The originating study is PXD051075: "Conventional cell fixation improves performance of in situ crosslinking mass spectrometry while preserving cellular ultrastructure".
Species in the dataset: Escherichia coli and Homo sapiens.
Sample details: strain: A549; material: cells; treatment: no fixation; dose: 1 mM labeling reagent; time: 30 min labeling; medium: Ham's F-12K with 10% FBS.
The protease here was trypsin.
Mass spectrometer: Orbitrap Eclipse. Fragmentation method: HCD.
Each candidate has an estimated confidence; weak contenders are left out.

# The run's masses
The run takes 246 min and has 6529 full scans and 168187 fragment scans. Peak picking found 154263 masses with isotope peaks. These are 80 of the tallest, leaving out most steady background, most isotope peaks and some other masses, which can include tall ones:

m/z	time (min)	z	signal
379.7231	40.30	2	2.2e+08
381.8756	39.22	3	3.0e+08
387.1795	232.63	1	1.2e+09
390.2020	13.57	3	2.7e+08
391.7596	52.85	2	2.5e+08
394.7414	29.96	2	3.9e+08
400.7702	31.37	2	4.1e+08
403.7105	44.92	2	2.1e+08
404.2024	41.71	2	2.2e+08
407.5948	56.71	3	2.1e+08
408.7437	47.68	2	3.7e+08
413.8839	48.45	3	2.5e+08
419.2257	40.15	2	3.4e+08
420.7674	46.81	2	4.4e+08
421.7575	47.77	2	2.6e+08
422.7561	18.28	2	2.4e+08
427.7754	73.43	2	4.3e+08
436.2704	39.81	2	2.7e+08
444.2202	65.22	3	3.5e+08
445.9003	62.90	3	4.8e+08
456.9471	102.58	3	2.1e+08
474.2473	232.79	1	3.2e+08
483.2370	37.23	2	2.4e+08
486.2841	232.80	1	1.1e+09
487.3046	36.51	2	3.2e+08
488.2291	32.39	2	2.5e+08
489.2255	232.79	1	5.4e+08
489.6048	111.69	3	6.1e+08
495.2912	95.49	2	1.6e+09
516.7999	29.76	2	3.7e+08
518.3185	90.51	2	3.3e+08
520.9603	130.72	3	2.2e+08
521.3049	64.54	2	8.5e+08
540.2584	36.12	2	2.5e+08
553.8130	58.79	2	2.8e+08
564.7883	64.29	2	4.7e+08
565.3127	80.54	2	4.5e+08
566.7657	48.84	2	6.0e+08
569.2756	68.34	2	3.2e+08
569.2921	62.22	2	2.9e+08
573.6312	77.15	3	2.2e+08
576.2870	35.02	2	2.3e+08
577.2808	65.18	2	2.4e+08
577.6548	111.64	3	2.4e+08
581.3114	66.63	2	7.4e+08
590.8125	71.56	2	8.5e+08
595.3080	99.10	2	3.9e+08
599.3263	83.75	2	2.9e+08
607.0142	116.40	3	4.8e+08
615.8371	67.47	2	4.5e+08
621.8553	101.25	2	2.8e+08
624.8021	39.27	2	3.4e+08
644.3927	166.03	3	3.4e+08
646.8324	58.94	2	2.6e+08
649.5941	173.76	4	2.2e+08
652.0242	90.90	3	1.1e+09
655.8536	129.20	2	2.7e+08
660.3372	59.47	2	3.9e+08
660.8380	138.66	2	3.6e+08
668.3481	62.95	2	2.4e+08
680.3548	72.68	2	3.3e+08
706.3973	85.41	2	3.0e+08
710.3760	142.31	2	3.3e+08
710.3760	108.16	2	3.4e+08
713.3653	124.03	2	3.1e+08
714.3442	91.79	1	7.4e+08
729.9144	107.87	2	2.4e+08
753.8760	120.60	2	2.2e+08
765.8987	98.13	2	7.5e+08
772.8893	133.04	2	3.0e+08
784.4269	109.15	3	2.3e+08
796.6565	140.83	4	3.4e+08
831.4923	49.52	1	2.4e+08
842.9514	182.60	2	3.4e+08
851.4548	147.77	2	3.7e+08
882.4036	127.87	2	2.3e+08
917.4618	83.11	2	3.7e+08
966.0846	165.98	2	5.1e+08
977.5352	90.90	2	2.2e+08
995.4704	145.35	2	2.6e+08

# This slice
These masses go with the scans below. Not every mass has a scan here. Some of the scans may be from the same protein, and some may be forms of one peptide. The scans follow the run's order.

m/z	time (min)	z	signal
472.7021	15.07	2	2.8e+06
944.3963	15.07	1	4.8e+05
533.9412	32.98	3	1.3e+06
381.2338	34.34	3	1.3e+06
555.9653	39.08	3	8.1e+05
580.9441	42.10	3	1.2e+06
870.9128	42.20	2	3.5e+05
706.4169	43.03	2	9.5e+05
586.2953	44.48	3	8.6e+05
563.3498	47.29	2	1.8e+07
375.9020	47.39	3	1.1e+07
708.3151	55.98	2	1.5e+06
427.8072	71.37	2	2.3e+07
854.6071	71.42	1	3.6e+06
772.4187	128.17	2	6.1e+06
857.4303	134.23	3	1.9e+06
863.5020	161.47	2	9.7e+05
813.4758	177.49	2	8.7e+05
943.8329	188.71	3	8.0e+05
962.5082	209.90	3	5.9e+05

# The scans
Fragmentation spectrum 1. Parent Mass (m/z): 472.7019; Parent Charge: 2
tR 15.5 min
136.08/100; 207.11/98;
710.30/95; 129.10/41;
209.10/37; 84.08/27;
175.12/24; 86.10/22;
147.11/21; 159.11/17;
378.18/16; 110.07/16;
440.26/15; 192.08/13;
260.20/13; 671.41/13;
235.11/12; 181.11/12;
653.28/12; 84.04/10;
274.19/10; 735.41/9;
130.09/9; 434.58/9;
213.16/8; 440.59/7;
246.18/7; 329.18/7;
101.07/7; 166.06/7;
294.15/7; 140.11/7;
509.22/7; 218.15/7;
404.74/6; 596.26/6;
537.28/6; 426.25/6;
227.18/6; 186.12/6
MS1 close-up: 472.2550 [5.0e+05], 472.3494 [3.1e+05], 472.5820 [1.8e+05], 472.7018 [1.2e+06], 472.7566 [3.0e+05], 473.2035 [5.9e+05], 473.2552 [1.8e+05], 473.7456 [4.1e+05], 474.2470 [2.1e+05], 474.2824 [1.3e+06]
Proposed peptides:
1) AYGGSMC(+57.02)AK (0.99)
Source protein: Large ribosomal subunit protein eL34 (RPL34, P49207)
Explained peaks:
136.08/100 = Imm-Y; 207.11/98 = a2;
710.30/95 = y7; 129.10/41 = y1-H2O;
209.10/37 = n/a; 84.08/27 = Imm-K-NH3;
175.12/24 = n/a; 86.10/22 = n/a;
147.11/21 = y1; 159.11/17 = n/a;
378.18/16 = y3; 110.07/16 = n/a;
440.26/15 = n/a; 192.08/13 = n/a;
260.20/13 = n/a; 671.41/13 = n/a;
235.11/12 = b2; 181.11/12 = n/a;
653.28/12 = y6; 84.04/10 = n/a;
274.19/10 = n/a; 735.41/9 = n/a;
130.09/9 = y1-NH3; 434.58/9 = n/a;
213.16/8 = n/a; 440.59/7 = n/a;
246.18/7 = n/a; 329.18/7 = n/a;
101.07/7 = n/a; 166.06/7 = n/a;
294.15/7 = n/a; 140.11/7 = n/a;
509.22/7 = y4; 218.15/7 = y2;
404.74/6 = n/a; 596.26/6 = y5;
537.28/6 = n/a; 426.25/6 = n/a;
227.18/6 = n/a; 186.12/6 = n/a

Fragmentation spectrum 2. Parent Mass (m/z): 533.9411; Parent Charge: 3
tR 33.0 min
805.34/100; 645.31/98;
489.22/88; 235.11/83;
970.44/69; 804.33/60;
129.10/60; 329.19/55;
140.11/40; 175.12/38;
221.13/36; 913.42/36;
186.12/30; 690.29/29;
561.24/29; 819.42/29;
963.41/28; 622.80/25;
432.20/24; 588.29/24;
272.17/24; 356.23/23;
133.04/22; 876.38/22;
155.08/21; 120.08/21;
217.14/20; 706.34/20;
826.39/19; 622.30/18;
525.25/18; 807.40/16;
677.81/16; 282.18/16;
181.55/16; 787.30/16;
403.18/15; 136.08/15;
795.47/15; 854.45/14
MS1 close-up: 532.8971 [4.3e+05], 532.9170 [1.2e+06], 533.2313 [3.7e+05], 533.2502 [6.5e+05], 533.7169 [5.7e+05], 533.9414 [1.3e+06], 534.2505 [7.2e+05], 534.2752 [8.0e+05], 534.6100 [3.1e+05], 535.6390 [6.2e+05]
Proposed peptides:
1) VGKAPK(+56.03)SAC(+57.02)GVC(+57.02)PGR (0.90)
Source protein: Large ribosomal subunit protein eL34 (RPL34, P49207)
Explained peaks:
805.34/100 = y7; 645.31/98 = y6;
489.22/88 = y4; 235.11/83 = n/a;
970.44/69 = n/a; 804.33/60 = n/a;
129.10/60 = a2; 329.19/55 = y3;
140.11/40 = n/a; 175.12/38 = y1;
221.13/36 = n/a; 913.42/36 = n/a;
186.12/30 = GK internal; 690.29/29 = n/a;
561.24/29 = n/a; 819.42/29 = n/a;
963.41/28 = y9; 622.80/25 = y11(2+);
432.20/24 = n/a; 588.29/24 = y5;
272.17/24 = n/a; 356.23/23 = b4;
133.04/22 = Imm-C(cam); 876.38/22 = y8;
155.08/21 = PG internal; 120.08/21 = n/a;
217.14/20 = n/a; 706.34/20 = n/a;
826.39/19 = n/a; 622.30/18 = n/a;
525.25/18 = n/a; 807.40/16 = n/a;
677.81/16 = n/a; 282.18/16 = PK(+56.03) internal;
181.55/16 = n/a; 787.30/16 = n/a;
403.18/15 = y7(2+); 136.08/15 = n/a;
795.47/15 = b8; 854.45/14 = n/a

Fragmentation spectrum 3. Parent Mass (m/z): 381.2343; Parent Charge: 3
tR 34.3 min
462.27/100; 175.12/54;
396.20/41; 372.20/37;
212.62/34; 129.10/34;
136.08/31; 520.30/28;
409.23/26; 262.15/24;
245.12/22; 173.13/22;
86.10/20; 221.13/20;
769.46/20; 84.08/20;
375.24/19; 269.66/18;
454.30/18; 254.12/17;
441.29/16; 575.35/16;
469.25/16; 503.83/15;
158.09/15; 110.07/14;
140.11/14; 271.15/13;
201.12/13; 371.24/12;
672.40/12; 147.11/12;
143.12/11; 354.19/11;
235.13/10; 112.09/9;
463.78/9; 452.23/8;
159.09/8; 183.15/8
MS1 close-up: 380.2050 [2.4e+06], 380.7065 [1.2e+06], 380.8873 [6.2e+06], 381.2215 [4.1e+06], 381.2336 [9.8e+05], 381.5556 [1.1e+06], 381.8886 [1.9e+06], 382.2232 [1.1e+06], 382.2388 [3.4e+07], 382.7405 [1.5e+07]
Proposed peptides: no peptide assigned

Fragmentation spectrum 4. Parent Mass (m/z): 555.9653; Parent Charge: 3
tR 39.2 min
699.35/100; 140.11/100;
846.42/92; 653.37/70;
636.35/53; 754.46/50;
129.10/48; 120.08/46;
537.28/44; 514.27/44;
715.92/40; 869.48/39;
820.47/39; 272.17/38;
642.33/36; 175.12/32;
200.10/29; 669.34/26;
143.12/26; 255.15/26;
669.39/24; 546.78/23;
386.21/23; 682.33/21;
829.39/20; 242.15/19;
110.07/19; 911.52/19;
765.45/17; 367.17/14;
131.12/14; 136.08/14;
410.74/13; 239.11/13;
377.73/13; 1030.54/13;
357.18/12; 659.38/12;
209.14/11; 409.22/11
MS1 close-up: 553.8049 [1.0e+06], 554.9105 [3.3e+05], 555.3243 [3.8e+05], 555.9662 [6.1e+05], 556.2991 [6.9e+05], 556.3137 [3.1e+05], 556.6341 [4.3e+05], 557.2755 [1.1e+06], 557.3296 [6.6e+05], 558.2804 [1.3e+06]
Proposed peptides:
1) AVTHQVK(+56.03)FGQQNPR (0.90)
Source protein: Zinc finger CCCH domain-containing protein 15 (ZC3H15, Q8WU90)
Explained peaks:
699.35/100 = y6; 140.11/100 = n/a;
846.42/92 = y7; 653.37/70 = n/a;
636.35/53 = b6; 754.46/50 = n/a;
129.10/48 = n/a; 120.08/46 = Imm-F;
537.28/44 = b5; 514.27/44 = y4;
715.92/40 = n/a; 869.48/39 = n/a;
820.47/39 = b7; 272.17/38 = y2;
642.33/36 = y5; 175.12/32 = y1;
200.10/29 = n/a; 669.34/26 = n/a;
143.12/26 = a2; 255.15/26 = y2-NH3;
669.39/24 = n/a; 546.78/23 = n/a;
386.21/23 = y3; 682.33/21 = y6-NH3;
829.39/20 = y7-NH3; 242.15/19 = n/a;
110.07/19 = Imm-H; 911.52/19 = n/a;
765.45/17 = n/a; 367.17/14 = THQ internal;
131.12/14 = n/a; 136.08/14 = n/a;
410.74/13 = b7(2+); 239.11/13 = TH internal;
377.73/13 = n/a; 1030.54/13 = y8;
357.18/12 = n/a; 659.38/12 = n/a;
209.14/11 = n/a; 409.22/11 = b4

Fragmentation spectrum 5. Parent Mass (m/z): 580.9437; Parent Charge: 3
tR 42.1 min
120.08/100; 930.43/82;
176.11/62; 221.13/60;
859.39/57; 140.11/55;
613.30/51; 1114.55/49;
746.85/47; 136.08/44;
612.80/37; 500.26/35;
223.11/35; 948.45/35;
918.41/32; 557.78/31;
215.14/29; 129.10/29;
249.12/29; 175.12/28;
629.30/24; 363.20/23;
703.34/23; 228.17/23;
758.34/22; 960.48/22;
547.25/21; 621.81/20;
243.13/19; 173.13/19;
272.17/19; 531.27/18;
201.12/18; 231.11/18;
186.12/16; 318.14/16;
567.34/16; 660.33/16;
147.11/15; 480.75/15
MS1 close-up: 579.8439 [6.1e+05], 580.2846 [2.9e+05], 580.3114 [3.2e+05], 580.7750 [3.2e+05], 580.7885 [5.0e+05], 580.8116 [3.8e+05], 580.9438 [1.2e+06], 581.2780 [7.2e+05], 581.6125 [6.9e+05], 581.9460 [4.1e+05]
Proposed peptides:
1) FTSYQK(+56.03)ATEEHSTR (0.90)
Source protein: Bcl-2-associated transcription factor 1 (BCLAF1, Q9NYF8)
Explained peaks:
120.08/100 = Imm-F; 930.43/82 = y8;
176.11/62 = n/a; 221.13/60 = a2;
859.39/57 = y7; 140.11/55 = n/a;
613.30/51 = y10-NH3(2+); 1114.55/49 = y9;
746.85/47 = y12(2+); 136.08/44 = Imm-Y;
612.80/37 = y10-H2O(2+); 500.26/35 = y4;
223.11/35 = n/a; 948.45/35 = n/a;
918.41/32 = n/a; 557.78/31 = y9(2+);
215.14/29 = n/a; 129.10/29 = n/a;
249.12/29 = b2; 175.12/28 = y1;
629.30/24 = y5; 363.20/23 = y3;
703.34/23 = y11(2+); 228.17/23 = n/a;
758.34/22 = y6; 960.48/22 = n/a;
547.25/21 = n/a; 621.81/20 = y10(2+);
243.13/19 = n/a; 173.13/19 = n/a;
272.17/19 = n/a; 531.27/18 = n/a;
201.12/18 = n/a; 231.11/18 = b2-H2O;
186.12/16 = n/a; 318.14/16 = b3-H2O;
567.34/16 = n/a; 660.33/16 = n/a;
147.11/15 = n/a; 480.75/15 = n/a

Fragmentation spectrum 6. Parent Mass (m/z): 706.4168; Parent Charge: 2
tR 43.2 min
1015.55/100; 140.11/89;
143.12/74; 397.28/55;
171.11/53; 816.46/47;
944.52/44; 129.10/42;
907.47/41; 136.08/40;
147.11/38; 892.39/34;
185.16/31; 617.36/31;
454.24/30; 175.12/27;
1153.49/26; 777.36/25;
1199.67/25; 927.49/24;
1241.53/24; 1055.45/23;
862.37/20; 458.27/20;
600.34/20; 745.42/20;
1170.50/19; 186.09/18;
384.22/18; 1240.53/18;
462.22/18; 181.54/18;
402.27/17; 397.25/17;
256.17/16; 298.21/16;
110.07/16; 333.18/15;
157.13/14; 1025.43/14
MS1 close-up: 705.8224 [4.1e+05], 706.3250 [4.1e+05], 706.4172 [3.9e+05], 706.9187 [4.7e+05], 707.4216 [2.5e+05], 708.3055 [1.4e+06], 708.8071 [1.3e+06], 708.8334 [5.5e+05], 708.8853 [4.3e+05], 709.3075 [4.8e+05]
Proposed peptides:
1) VLK(+56.03)AQAQSQK(+56.03)AK (0.90)
Source protein: Large ribosomal subunit protein eL34 (RPL34, P49207)
Explained peaks:
1015.55/100 = y9; 140.11/89 = n/a;
143.12/74 = n/a; 397.28/55 = b3;
171.11/53 = n/a; 816.46/47 = y7;
944.52/44 = y8; 129.10/42 = y1-H2O;
907.47/41 = n/a; 136.08/40 = n/a;
147.11/38 = y1; 892.39/34 = n/a;
185.16/31 = a2; 617.36/31 = y5;
454.24/30 = n/a; 175.12/27 = n/a;
1153.49/26 = n/a; 777.36/25 = n/a;
1199.67/25 = y10; 927.49/24 = y8-NH3;
1241.53/24 = n/a; 1055.45/23 = n/a;
862.37/20 = n/a; 458.27/20 = n/a;
600.34/20 = y10(2+); 745.42/20 = y6;
1170.50/19 = n/a; 186.09/18 = n/a;
384.22/18 = K(+56.03)AQ internal; 1240.53/18 = n/a;
462.22/18 = n/a; 181.54/18 = n/a;
402.27/17 = y3; 397.25/17 = n/a;
256.17/16 = n/a; 298.21/16 = n/a;
110.07/16 = n/a; 333.18/15 = n/a;
157.13/14 = n/a; 1025.43/14 = n/a

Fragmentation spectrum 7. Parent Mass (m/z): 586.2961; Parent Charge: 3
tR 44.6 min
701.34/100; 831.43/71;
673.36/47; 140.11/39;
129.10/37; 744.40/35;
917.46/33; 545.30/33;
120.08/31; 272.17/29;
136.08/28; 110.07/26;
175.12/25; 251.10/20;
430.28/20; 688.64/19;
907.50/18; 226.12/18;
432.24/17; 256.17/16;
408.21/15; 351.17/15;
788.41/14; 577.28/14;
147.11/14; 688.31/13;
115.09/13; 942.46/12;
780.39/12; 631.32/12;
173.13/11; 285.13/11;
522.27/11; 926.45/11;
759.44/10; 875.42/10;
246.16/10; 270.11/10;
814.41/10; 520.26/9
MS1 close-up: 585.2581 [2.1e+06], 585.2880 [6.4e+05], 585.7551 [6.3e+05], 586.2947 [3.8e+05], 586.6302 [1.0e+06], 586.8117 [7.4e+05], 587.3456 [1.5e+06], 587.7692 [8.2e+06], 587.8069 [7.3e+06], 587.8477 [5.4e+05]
Proposed peptides:
1) FQRPGDPQSAQDK(+56.03)AR (0.90)
Source protein: Splicing factor 1 (SF1, Q15637)
Explained peaks:
701.34/100 = b6; 831.43/71 = y7;
673.36/47 = y5; 140.11/39 = n/a;
129.10/37 = n/a; 744.40/35 = y6;
917.46/33 = n/a; 545.30/33 = y4;
120.08/31 = Imm-F; 272.17/29 = n/a;
136.08/28 = n/a; 110.07/26 = n/a;
175.12/25 = y1; 251.10/20 = n/a;
430.28/20 = y3; 688.64/19 = n/a;
907.50/18 = n/a; 226.12/18 = PQ internal;
432.24/17 = b3; 256.17/16 = K(+56.03)A internal;
408.21/15 = n/a; 351.17/15 = b6(2+);
788.41/14 = n/a; 577.28/14 = y10-H2O(2+);
147.11/14 = n/a; 688.31/13 = n/a;
115.09/13 = n/a; 942.46/12 = y8-NH3;
780.39/12 = n/a; 631.32/12 = n/a;
173.13/11 = n/a; 285.13/11 = n/a;
522.27/11 = n/a; 926.45/11 = b8;
759.44/10 = n/a; 875.42/10 = n/a;
246.16/10 = y2; 270.11/10 = PGD internal;
814.41/10 = y7-NH3; 520.26/9 = y9-NH3(2+)

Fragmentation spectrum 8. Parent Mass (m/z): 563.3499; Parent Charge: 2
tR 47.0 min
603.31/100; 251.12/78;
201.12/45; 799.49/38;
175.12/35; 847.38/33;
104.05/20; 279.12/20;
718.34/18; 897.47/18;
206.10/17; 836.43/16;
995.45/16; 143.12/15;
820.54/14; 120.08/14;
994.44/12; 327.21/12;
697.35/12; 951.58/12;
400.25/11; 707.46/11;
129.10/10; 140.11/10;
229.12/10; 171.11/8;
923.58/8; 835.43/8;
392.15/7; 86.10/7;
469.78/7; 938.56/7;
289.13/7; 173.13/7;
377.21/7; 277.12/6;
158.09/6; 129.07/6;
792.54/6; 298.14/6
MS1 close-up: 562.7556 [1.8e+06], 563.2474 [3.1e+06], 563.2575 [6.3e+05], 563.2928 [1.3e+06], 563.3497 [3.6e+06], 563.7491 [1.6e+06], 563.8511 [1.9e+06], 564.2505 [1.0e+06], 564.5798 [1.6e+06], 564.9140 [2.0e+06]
Proposed peptides:
1) AVRPK(+56.03)VLMR (0.90)
Source protein: Large ribosomal subunit protein eL34 (RPL34, P49207)
Explained peaks:
603.31/100 = n/a; 251.12/78 = n/a;
201.12/45 = n/a; 799.49/38 = y6;
175.12/35 = y1; 847.38/33 = n/a;
104.05/20 = Imm-M; 279.12/20 = n/a;
718.34/18 = n/a; 897.47/18 = n/a;
206.10/17 = n/a; 836.43/16 = n/a;
995.45/16 = n/a; 143.12/15 = a2;
820.54/14 = b7; 120.08/14 = n/a;
994.44/12 = n/a; 327.21/12 = b3;
697.35/12 = n/a; 951.58/12 = b8;
400.25/11 = y6(2+); 707.46/11 = b6;
129.10/10 = n/a; 140.11/10 = n/a;
229.12/10 = n/a; 171.11/8 = b2;
923.58/8 = a8; 835.43/8 = n/a;
392.15/7 = n/a; 86.10/7 = Imm-L/I;
469.78/7 = y7-NH3(2+); 938.56/7 = y7-NH3;
289.13/7 = y2-NH3; 173.13/7 = n/a;
377.21/7 = n/a; 277.12/6 = n/a;
158.09/6 = y1-NH3; 129.07/6 = n/a;
792.54/6 = a7; 298.14/6 = n/a

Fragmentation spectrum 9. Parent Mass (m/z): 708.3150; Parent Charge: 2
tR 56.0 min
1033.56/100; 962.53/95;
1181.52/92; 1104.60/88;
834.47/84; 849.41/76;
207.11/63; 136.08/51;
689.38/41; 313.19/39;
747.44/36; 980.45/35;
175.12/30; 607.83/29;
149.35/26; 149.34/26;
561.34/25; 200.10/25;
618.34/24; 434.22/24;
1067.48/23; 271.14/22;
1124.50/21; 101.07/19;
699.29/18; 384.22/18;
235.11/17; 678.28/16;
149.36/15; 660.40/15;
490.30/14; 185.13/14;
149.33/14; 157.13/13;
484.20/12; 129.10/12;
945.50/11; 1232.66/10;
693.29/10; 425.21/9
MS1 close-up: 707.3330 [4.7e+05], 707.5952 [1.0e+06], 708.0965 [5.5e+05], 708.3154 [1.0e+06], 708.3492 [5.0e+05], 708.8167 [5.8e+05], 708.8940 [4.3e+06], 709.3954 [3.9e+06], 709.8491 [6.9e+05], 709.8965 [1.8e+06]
Relative to scan 1, this peptide measures about 471.23 Da heavier. The peaks in common include scan 1's b2. Moved by the same mass: that scan's y1 to 618.34 (y4 here), y2 to 689.38 (y5 here), y3 to 849.41 (y6 here), y4 to 980.45 (y7 here), y5 to 1067.48 (y8 here).
Proposed peptides:
1) AYGGSMC(+57.02)AK(+56.03)C(+57.02)VR (0.90)
Source protein: Large ribosomal subunit protein eL34 (RPL34, P49207)
Explained peaks:
1033.56/100 = n/a; 962.53/95 = n/a;
1181.52/92 = y10; 1104.60/88 = n/a;
834.47/84 = n/a; 849.41/76 = y6;
207.11/63 = a2; 136.08/51 = Imm-Y;
689.38/41 = y5; 313.19/39 = n/a;
747.44/36 = n/a; 980.45/35 = y7;
175.12/30 = y1; 607.83/29 = n/a;
149.35/26 = n/a; 149.34/26 = n/a;
561.34/25 = n/a; 200.10/25 = n/a;
618.34/24 = y4; 434.22/24 = y3;
1067.48/23 = y8; 271.14/22 = n/a;
1124.50/21 = y9; 101.07/19 = n/a;
699.29/18 = n/a; 384.22/18 = n/a;
235.11/17 = b2; 678.28/16 = n/a;
149.36/15 = n/a; 660.40/15 = n/a;
490.30/14 = n/a; 185.13/14 = n/a;
149.33/14 = n/a; 157.13/13 = n/a;
484.20/12 = n/a; 129.10/12 = n/a;
945.50/11 = n/a; 1232.66/10 = n/a;
693.29/10 = n/a; 425.21/9 = y6(2+)

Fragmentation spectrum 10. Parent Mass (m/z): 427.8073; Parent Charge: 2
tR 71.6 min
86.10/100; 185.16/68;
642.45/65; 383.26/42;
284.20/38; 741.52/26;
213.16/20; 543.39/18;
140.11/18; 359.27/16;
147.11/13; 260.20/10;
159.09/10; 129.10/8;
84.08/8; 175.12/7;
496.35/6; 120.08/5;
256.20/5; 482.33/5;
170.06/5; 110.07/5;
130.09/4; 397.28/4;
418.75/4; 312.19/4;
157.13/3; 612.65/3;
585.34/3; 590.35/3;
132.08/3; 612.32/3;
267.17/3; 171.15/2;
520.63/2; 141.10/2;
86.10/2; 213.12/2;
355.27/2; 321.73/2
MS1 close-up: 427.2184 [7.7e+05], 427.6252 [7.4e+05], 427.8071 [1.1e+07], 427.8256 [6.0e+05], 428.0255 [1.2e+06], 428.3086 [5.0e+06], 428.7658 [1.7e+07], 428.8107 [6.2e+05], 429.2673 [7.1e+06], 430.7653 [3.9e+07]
Proposed peptides:
1) IVVK(+56.03)VLK (0.90)
Source protein: Large ribosomal subunit protein eL34 (RPL34, P49207) (or a close relative)
Explained peaks:
86.10/100 = Imm-L/I; 185.16/68 = a2;
642.45/65 = y5; 383.26/42 = VVK(+56.03) internal;
284.20/38 = VK(+56.03) internal; 741.52/26 = y6;
213.16/20 = b2; 543.39/18 = y4;
140.11/18 = n/a; 359.27/16 = y3;
147.11/13 = y1; 260.20/10 = y2;
159.09/10 = n/a; 129.10/8 = y1-H2O;
84.08/8 = Imm-K-NH3; 175.12/7 = n/a;
496.35/6 = b4; 120.08/5 = n/a;
256.20/5 = VK(+56.03)-CO internal; 482.33/5 = VVK(+56.03)V internal;
170.06/5 = n/a; 110.07/5 = n/a;
130.09/4 = y1-NH3; 397.28/4 = K(+56.03)VL internal;
418.75/4 = n/a; 312.19/4 = n/a;
157.13/3 = n/a; 612.65/3 = n/a;
585.34/3 = n/a; 590.35/3 = n/a;
132.08/3 = n/a; 612.32/3 = n/a;
267.17/3 = n/a; 171.15/2 = n/a;
520.63/2 = n/a; 141.10/2 = n/a;
86.10/2 = n/a; 213.12/2 = n/a;
355.27/2 = n/a; 321.73/2 = y5(2+)

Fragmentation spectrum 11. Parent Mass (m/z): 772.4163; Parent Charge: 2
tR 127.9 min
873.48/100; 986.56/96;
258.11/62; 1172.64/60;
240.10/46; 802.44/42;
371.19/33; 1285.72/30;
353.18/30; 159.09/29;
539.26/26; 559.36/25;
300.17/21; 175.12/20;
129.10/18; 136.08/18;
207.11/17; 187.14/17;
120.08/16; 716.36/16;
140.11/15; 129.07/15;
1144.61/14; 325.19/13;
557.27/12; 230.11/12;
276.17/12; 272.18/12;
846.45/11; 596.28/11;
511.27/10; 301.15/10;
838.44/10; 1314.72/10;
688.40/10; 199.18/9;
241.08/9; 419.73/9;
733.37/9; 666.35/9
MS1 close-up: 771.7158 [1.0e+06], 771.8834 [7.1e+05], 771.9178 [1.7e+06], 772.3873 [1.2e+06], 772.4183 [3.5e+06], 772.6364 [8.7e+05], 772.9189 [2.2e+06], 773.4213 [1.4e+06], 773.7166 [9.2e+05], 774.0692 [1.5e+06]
Proposed peptides:
1) EQLWLANEGLITR at M+1 (0.90)
Source protein: Ras GTPase-activating-like protein IQGAP1 (IQGAP1, P46940)
Explained peaks:
873.48/100 = y8; 986.56/96 = y9;
258.11/62 = b2; 1172.64/60 = y10;
240.10/46 = b2-H2O; 802.44/42 = y7;
371.19/33 = b3; 1285.72/30 = y11;
353.18/30 = b3-H2O; 159.09/29 = Imm-W;
539.26/26 = b4-H2O; 559.36/25 = y5;
300.17/21 = LW internal; 175.12/20 = y1;
129.10/18 = n/a; 136.08/18 = n/a;
207.11/17 = n/a; 187.14/17 = n/a;
120.08/16 = n/a; 716.36/16 = n/a;
140.11/15 = n/a; 129.07/15 = n/a;
1144.61/14 = n/a; 325.19/13 = n/a;
557.27/12 = b4; 230.11/12 = a2;
276.17/12 = y2; 272.18/12 = LW-CO internal;
846.45/11 = n/a; 596.28/11 = n/a;
511.27/10 = n/a; 301.15/10 = n/a;
838.44/10 = n/a; 1314.72/10 = n/a;
688.40/10 = y6; 199.18/9 = n/a;
241.08/9 = b2-NH3; 419.73/9 = n/a;
733.37/9 = n/a; 666.35/9 = n/a

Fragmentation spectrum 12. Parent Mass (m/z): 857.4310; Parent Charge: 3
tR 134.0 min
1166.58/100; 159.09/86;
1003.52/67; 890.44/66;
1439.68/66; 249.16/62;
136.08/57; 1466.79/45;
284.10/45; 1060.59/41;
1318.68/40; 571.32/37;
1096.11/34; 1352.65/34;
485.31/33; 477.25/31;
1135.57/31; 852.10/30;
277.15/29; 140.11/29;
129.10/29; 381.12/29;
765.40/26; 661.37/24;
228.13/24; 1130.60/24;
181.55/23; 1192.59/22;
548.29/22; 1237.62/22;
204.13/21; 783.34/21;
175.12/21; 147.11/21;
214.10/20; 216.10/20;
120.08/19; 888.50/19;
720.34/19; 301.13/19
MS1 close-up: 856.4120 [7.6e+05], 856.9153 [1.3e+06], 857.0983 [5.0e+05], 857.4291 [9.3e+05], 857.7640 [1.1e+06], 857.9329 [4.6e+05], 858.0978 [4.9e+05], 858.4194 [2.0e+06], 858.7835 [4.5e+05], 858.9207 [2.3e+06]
Proposed peptides: none found

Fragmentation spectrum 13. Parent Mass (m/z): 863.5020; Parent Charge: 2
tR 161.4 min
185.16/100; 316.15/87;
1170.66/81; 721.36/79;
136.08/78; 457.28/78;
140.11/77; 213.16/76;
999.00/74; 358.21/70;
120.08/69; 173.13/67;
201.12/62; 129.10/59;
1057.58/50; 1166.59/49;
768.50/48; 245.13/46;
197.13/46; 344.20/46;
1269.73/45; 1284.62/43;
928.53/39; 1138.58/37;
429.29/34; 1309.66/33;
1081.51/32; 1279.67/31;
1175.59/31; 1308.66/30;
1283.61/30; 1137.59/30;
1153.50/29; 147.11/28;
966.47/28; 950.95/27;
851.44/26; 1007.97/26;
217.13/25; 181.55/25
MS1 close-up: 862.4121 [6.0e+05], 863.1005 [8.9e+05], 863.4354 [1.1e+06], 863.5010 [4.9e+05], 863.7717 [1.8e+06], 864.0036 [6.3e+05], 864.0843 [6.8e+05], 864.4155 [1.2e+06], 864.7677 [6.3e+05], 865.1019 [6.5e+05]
Proposed peptides:
1) VPFLVLEC(+57.02)PNLK(+56.03)LK (0.85)
2) another sequence or form (0.15)
Source protein: Oligosaccharyltransferase complex subunit OSTC (OSTC, Q9NRP0)
Explained peaks:
185.16/100 = n/a; 316.15/87 = n/a;
1170.66/81 = y9; 721.36/79 = n/a;
136.08/78 = n/a; 457.28/78 = b4;
140.11/77 = n/a; 213.16/76 = n/a;
999.00/74 = n/a; 358.21/70 = PFL internal;
120.08/69 = Imm-F; 173.13/67 = n/a;
201.12/62 = n/a; 129.10/59 = y1-H2O;
1057.58/50 = y8; 1166.59/49 = n/a;
768.50/48 = y6; 245.13/46 = n/a;
197.13/46 = b2; 344.20/46 = b3;
1269.73/45 = y10; 1284.62/43 = n/a;
928.53/39 = y7; 1138.58/37 = n/a;
429.29/34 = a4; 1309.66/33 = n/a;
1081.51/32 = n/a; 1279.67/31 = n/a;
1175.59/31 = n/a; 1308.66/30 = n/a;
1283.61/30 = n/a; 1137.59/30 = n/a;
1153.50/29 = n/a; 147.11/28 = y1;
966.47/28 = n/a; 950.95/27 = n/a;
851.44/26 = n/a; 1007.97/26 = n/a;
217.13/25 = n/a; 181.55/25 = n/a

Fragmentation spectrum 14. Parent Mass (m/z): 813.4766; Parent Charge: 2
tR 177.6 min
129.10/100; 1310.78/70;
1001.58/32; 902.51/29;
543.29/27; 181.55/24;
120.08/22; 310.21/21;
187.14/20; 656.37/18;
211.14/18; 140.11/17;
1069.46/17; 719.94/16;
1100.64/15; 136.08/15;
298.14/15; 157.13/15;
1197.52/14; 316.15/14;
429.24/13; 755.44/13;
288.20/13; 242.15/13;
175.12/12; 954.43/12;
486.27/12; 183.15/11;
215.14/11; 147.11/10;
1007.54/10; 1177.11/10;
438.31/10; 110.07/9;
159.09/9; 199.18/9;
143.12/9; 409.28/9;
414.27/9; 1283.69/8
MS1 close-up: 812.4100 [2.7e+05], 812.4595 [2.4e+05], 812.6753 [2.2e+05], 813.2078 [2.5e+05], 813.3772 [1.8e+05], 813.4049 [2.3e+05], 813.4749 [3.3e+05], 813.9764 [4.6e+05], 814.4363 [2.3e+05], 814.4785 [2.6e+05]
Proposed peptides:
1) MK(+56.03)PLVVFVLGGPGAGK (0.90)
Source protein: UMP-CMP kinase (CMPK1, P30085)
Explained peaks:
129.10/100 = y1-H2O; 1310.78/70 = y14;
1001.58/32 = y11; 902.51/29 = y10;
543.29/27 = y7; 181.55/24 = n/a;
120.08/22 = Imm-F; 310.21/21 = PLV internal;
187.14/20 = n/a; 656.37/18 = y8;
211.14/18 = n/a; 140.11/17 = n/a;
1069.46/17 = n/a; 719.94/16 = n/a;
1100.64/15 = y12; 136.08/15 = n/a;
298.14/15 = n/a; 157.13/15 = n/a;
1197.52/14 = n/a; 316.15/14 = n/a;
429.24/13 = y5; 755.44/13 = y9;
288.20/13 = n/a; 242.15/13 = n/a;
175.12/12 = n/a; 954.43/12 = n/a;
486.27/12 = y6; 183.15/11 = n/a;
215.14/11 = n/a; 147.11/10 = y1;
1007.54/10 = n/a; 1177.11/10 = n/a;
438.31/10 = n/a; 110.07/9 = n/a;
159.09/9 = n/a; 199.18/9 = n/a;
143.12/9 = n/a; 409.28/9 = PLVV internal;
414.27/9 = n/a; 1283.69/8 = n/a

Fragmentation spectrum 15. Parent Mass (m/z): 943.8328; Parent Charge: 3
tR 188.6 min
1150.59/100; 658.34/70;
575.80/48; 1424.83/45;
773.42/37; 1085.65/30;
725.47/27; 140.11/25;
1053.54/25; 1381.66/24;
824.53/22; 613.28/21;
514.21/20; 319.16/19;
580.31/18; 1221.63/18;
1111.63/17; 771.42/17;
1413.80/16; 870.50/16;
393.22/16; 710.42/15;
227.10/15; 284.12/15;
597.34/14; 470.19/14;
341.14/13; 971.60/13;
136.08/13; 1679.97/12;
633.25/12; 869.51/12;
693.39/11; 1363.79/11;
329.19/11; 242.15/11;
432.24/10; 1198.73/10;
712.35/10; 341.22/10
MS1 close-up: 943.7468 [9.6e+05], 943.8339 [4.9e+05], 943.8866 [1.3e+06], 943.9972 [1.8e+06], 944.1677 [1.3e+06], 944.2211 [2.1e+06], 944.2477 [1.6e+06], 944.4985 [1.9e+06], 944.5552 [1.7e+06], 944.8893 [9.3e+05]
Proposed peptides:
1) VSDKVMIPQDEYPEINFVGLLIGPR (0.90)
Source protein: Splicing factor 1 (SF1, Q15637)
Explained peaks:
1150.59/100 = n/a; 658.34/70 = n/a;
575.80/48 = n/a; 1424.83/45 = y13;
773.42/37 = b7; 1085.65/30 = y10;
725.47/27 = y7; 140.11/25 = n/a;
1053.54/25 = n/a; 1381.66/24 = n/a;
824.53/22 = y8; 613.28/21 = n/a;
514.21/20 = n/a; 319.16/19 = n/a;
580.31/18 = n/a; 1221.63/18 = n/a;
1111.63/17 = n/a; 771.42/17 = n/a;
1413.80/16 = n/a; 870.50/16 = n/a;
393.22/16 = n/a; 710.42/15 = n/a;
227.10/15 = n/a; 284.12/15 = b3-H2O;
597.34/14 = n/a; 470.19/14 = PQDE internal;
341.14/13 = PQD internal; 971.60/13 = y9;
136.08/13 = Imm-Y; 1679.97/12 = n/a;
633.25/12 = PQDEY internal; 869.51/12 = n/a;
693.39/11 = n/a; 1363.79/11 = n/a;
329.19/11 = y3; 242.15/11 = n/a;
432.24/10 = n/a; 1198.73/10 = y11;
712.35/10 = n/a; 341.22/10 = n/a

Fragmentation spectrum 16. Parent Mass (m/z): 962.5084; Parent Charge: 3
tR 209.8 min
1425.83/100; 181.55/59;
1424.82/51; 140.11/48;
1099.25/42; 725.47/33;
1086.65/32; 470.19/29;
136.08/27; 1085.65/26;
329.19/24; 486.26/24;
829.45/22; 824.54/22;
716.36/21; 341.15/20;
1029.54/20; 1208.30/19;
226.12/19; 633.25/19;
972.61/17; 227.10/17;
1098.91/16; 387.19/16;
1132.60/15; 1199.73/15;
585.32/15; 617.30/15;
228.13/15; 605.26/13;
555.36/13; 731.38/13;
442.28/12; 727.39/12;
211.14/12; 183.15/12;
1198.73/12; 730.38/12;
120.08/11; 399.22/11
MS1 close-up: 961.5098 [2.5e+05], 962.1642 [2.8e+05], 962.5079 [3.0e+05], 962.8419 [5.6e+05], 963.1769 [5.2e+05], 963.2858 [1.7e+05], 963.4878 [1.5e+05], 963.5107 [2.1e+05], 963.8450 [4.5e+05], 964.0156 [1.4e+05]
Compared with scan 15, the neutral mass is about 56.03 Da heavier. Recurring here: scan 15's y3, y7, y8, y10, y11 and y13. Shifted by that mass: scan 15's b7 to 829.45.
Proposed peptides:
1) VSDK(+56.03)VMIPQDEYPEINFVGLLIGPR (0.85)
2) another sequence or form (0.15)
Source protein: Splicing factor 1 (SF1, Q15637)
Explained peaks:
1425.83/100 = n/a; 181.55/59 = n/a;
1424.82/51 = y13; 140.11/48 = n/a;
1099.25/42 = n/a; 725.47/33 = y7;
1086.65/32 = y10 iso1; 470.19/29 = PQDE internal;
136.08/27 = Imm-Y; 1085.65/26 = y10;
329.19/24 = y3; 486.26/24 = b4;
829.45/22 = b7; 824.54/22 = y8;
716.36/21 = b6; 341.15/20 = PQD internal;
1029.54/20 = n/a; 1208.30/19 = n/a;
226.12/19 = n/a; 633.25/19 = PQDEY internal;
972.61/17 = n/a; 227.10/17 = n/a;
1098.91/16 = n/a; 387.19/16 = SDK(+56.03) internal;
1132.60/15 = n/a; 1199.73/15 = y11 iso1;
585.32/15 = b5; 617.30/15 = n/a;
228.13/15 = n/a; 605.26/13 = n/a;
555.36/13 = y5; 731.38/13 = n/a;
442.28/12 = y4; 727.39/12 = n/a;
211.14/12 = n/a; 183.15/12 = n/a;
1198.73/12 = y11; 730.38/12 = n/a;
120.08/11 = Imm-F; 399.22/11 = DK(+56.03)V internal

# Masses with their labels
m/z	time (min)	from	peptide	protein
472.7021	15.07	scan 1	AYGGSMC(+57.02)AK	RPL34
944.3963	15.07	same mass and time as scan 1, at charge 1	AYGGSMC(+57.02)AK	RPL34
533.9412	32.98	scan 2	VGKAPK(+56.03)SAC(+57.02)GVC(+57.02)PGR	RPL34
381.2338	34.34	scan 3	unknown	-
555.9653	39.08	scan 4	AVTHQVK(+56.03)FGQQNPR	ZC3H15
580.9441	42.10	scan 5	FTSYQK(+56.03)ATEEHSTR	BCLAF1
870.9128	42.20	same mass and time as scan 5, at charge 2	FTSYQK(+56.03)ATEEHSTR	BCLAF1
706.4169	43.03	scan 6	VLK(+56.03)AQAQSQK(+56.03)AK	RPL34
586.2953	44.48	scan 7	FQRPGDPQSAQDK(+56.03)AR	SF1
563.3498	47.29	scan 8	AVRPK(+56.03)VLMR	RPL34
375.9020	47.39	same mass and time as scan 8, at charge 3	AVRPK(+56.03)VLMR	RPL34
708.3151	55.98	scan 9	AYGGSMC(+57.02)AK(+56.03)C(+57.02)VR	RPL34
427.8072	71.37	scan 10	IVVK(+56.03)VLK	RPL34 (or a close relative)
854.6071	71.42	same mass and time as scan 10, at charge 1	IVVK(+56.03)VLK	RPL34 (or a close relative)
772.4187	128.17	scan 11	EQLWLANEGLITR at M+1	IQGAP1
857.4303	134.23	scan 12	unknown	-
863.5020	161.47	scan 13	VPFLVLEC(+57.02)PNLK(+56.03)LK	OSTC
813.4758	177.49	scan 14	MK(+56.03)PLVVFVLGGPGAGK	CMPK1
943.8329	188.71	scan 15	VSDKVMIPQDEYPEINFVGLLIGPR	SF1
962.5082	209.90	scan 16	VSDK(+56.03)VMIPQDEYPEINFVGLLIGPR	SF1

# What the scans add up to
- Scans 1, 2, 6, 8, 9 and 10: 6 peptides of Large ribosomal subunit protein eL34 (RPL34, P49207). These scans cover residues 38-52, 58-66, 77-88 and 102-117 of its 117 residues. 1 of the peptides could also come from a close relative.
- Scans 7, 15 and 16: 2 peptides of Splicing factor 1 (SF1, Q15637). These scans cover residues 136-160 and 294-308 of its 639 residues.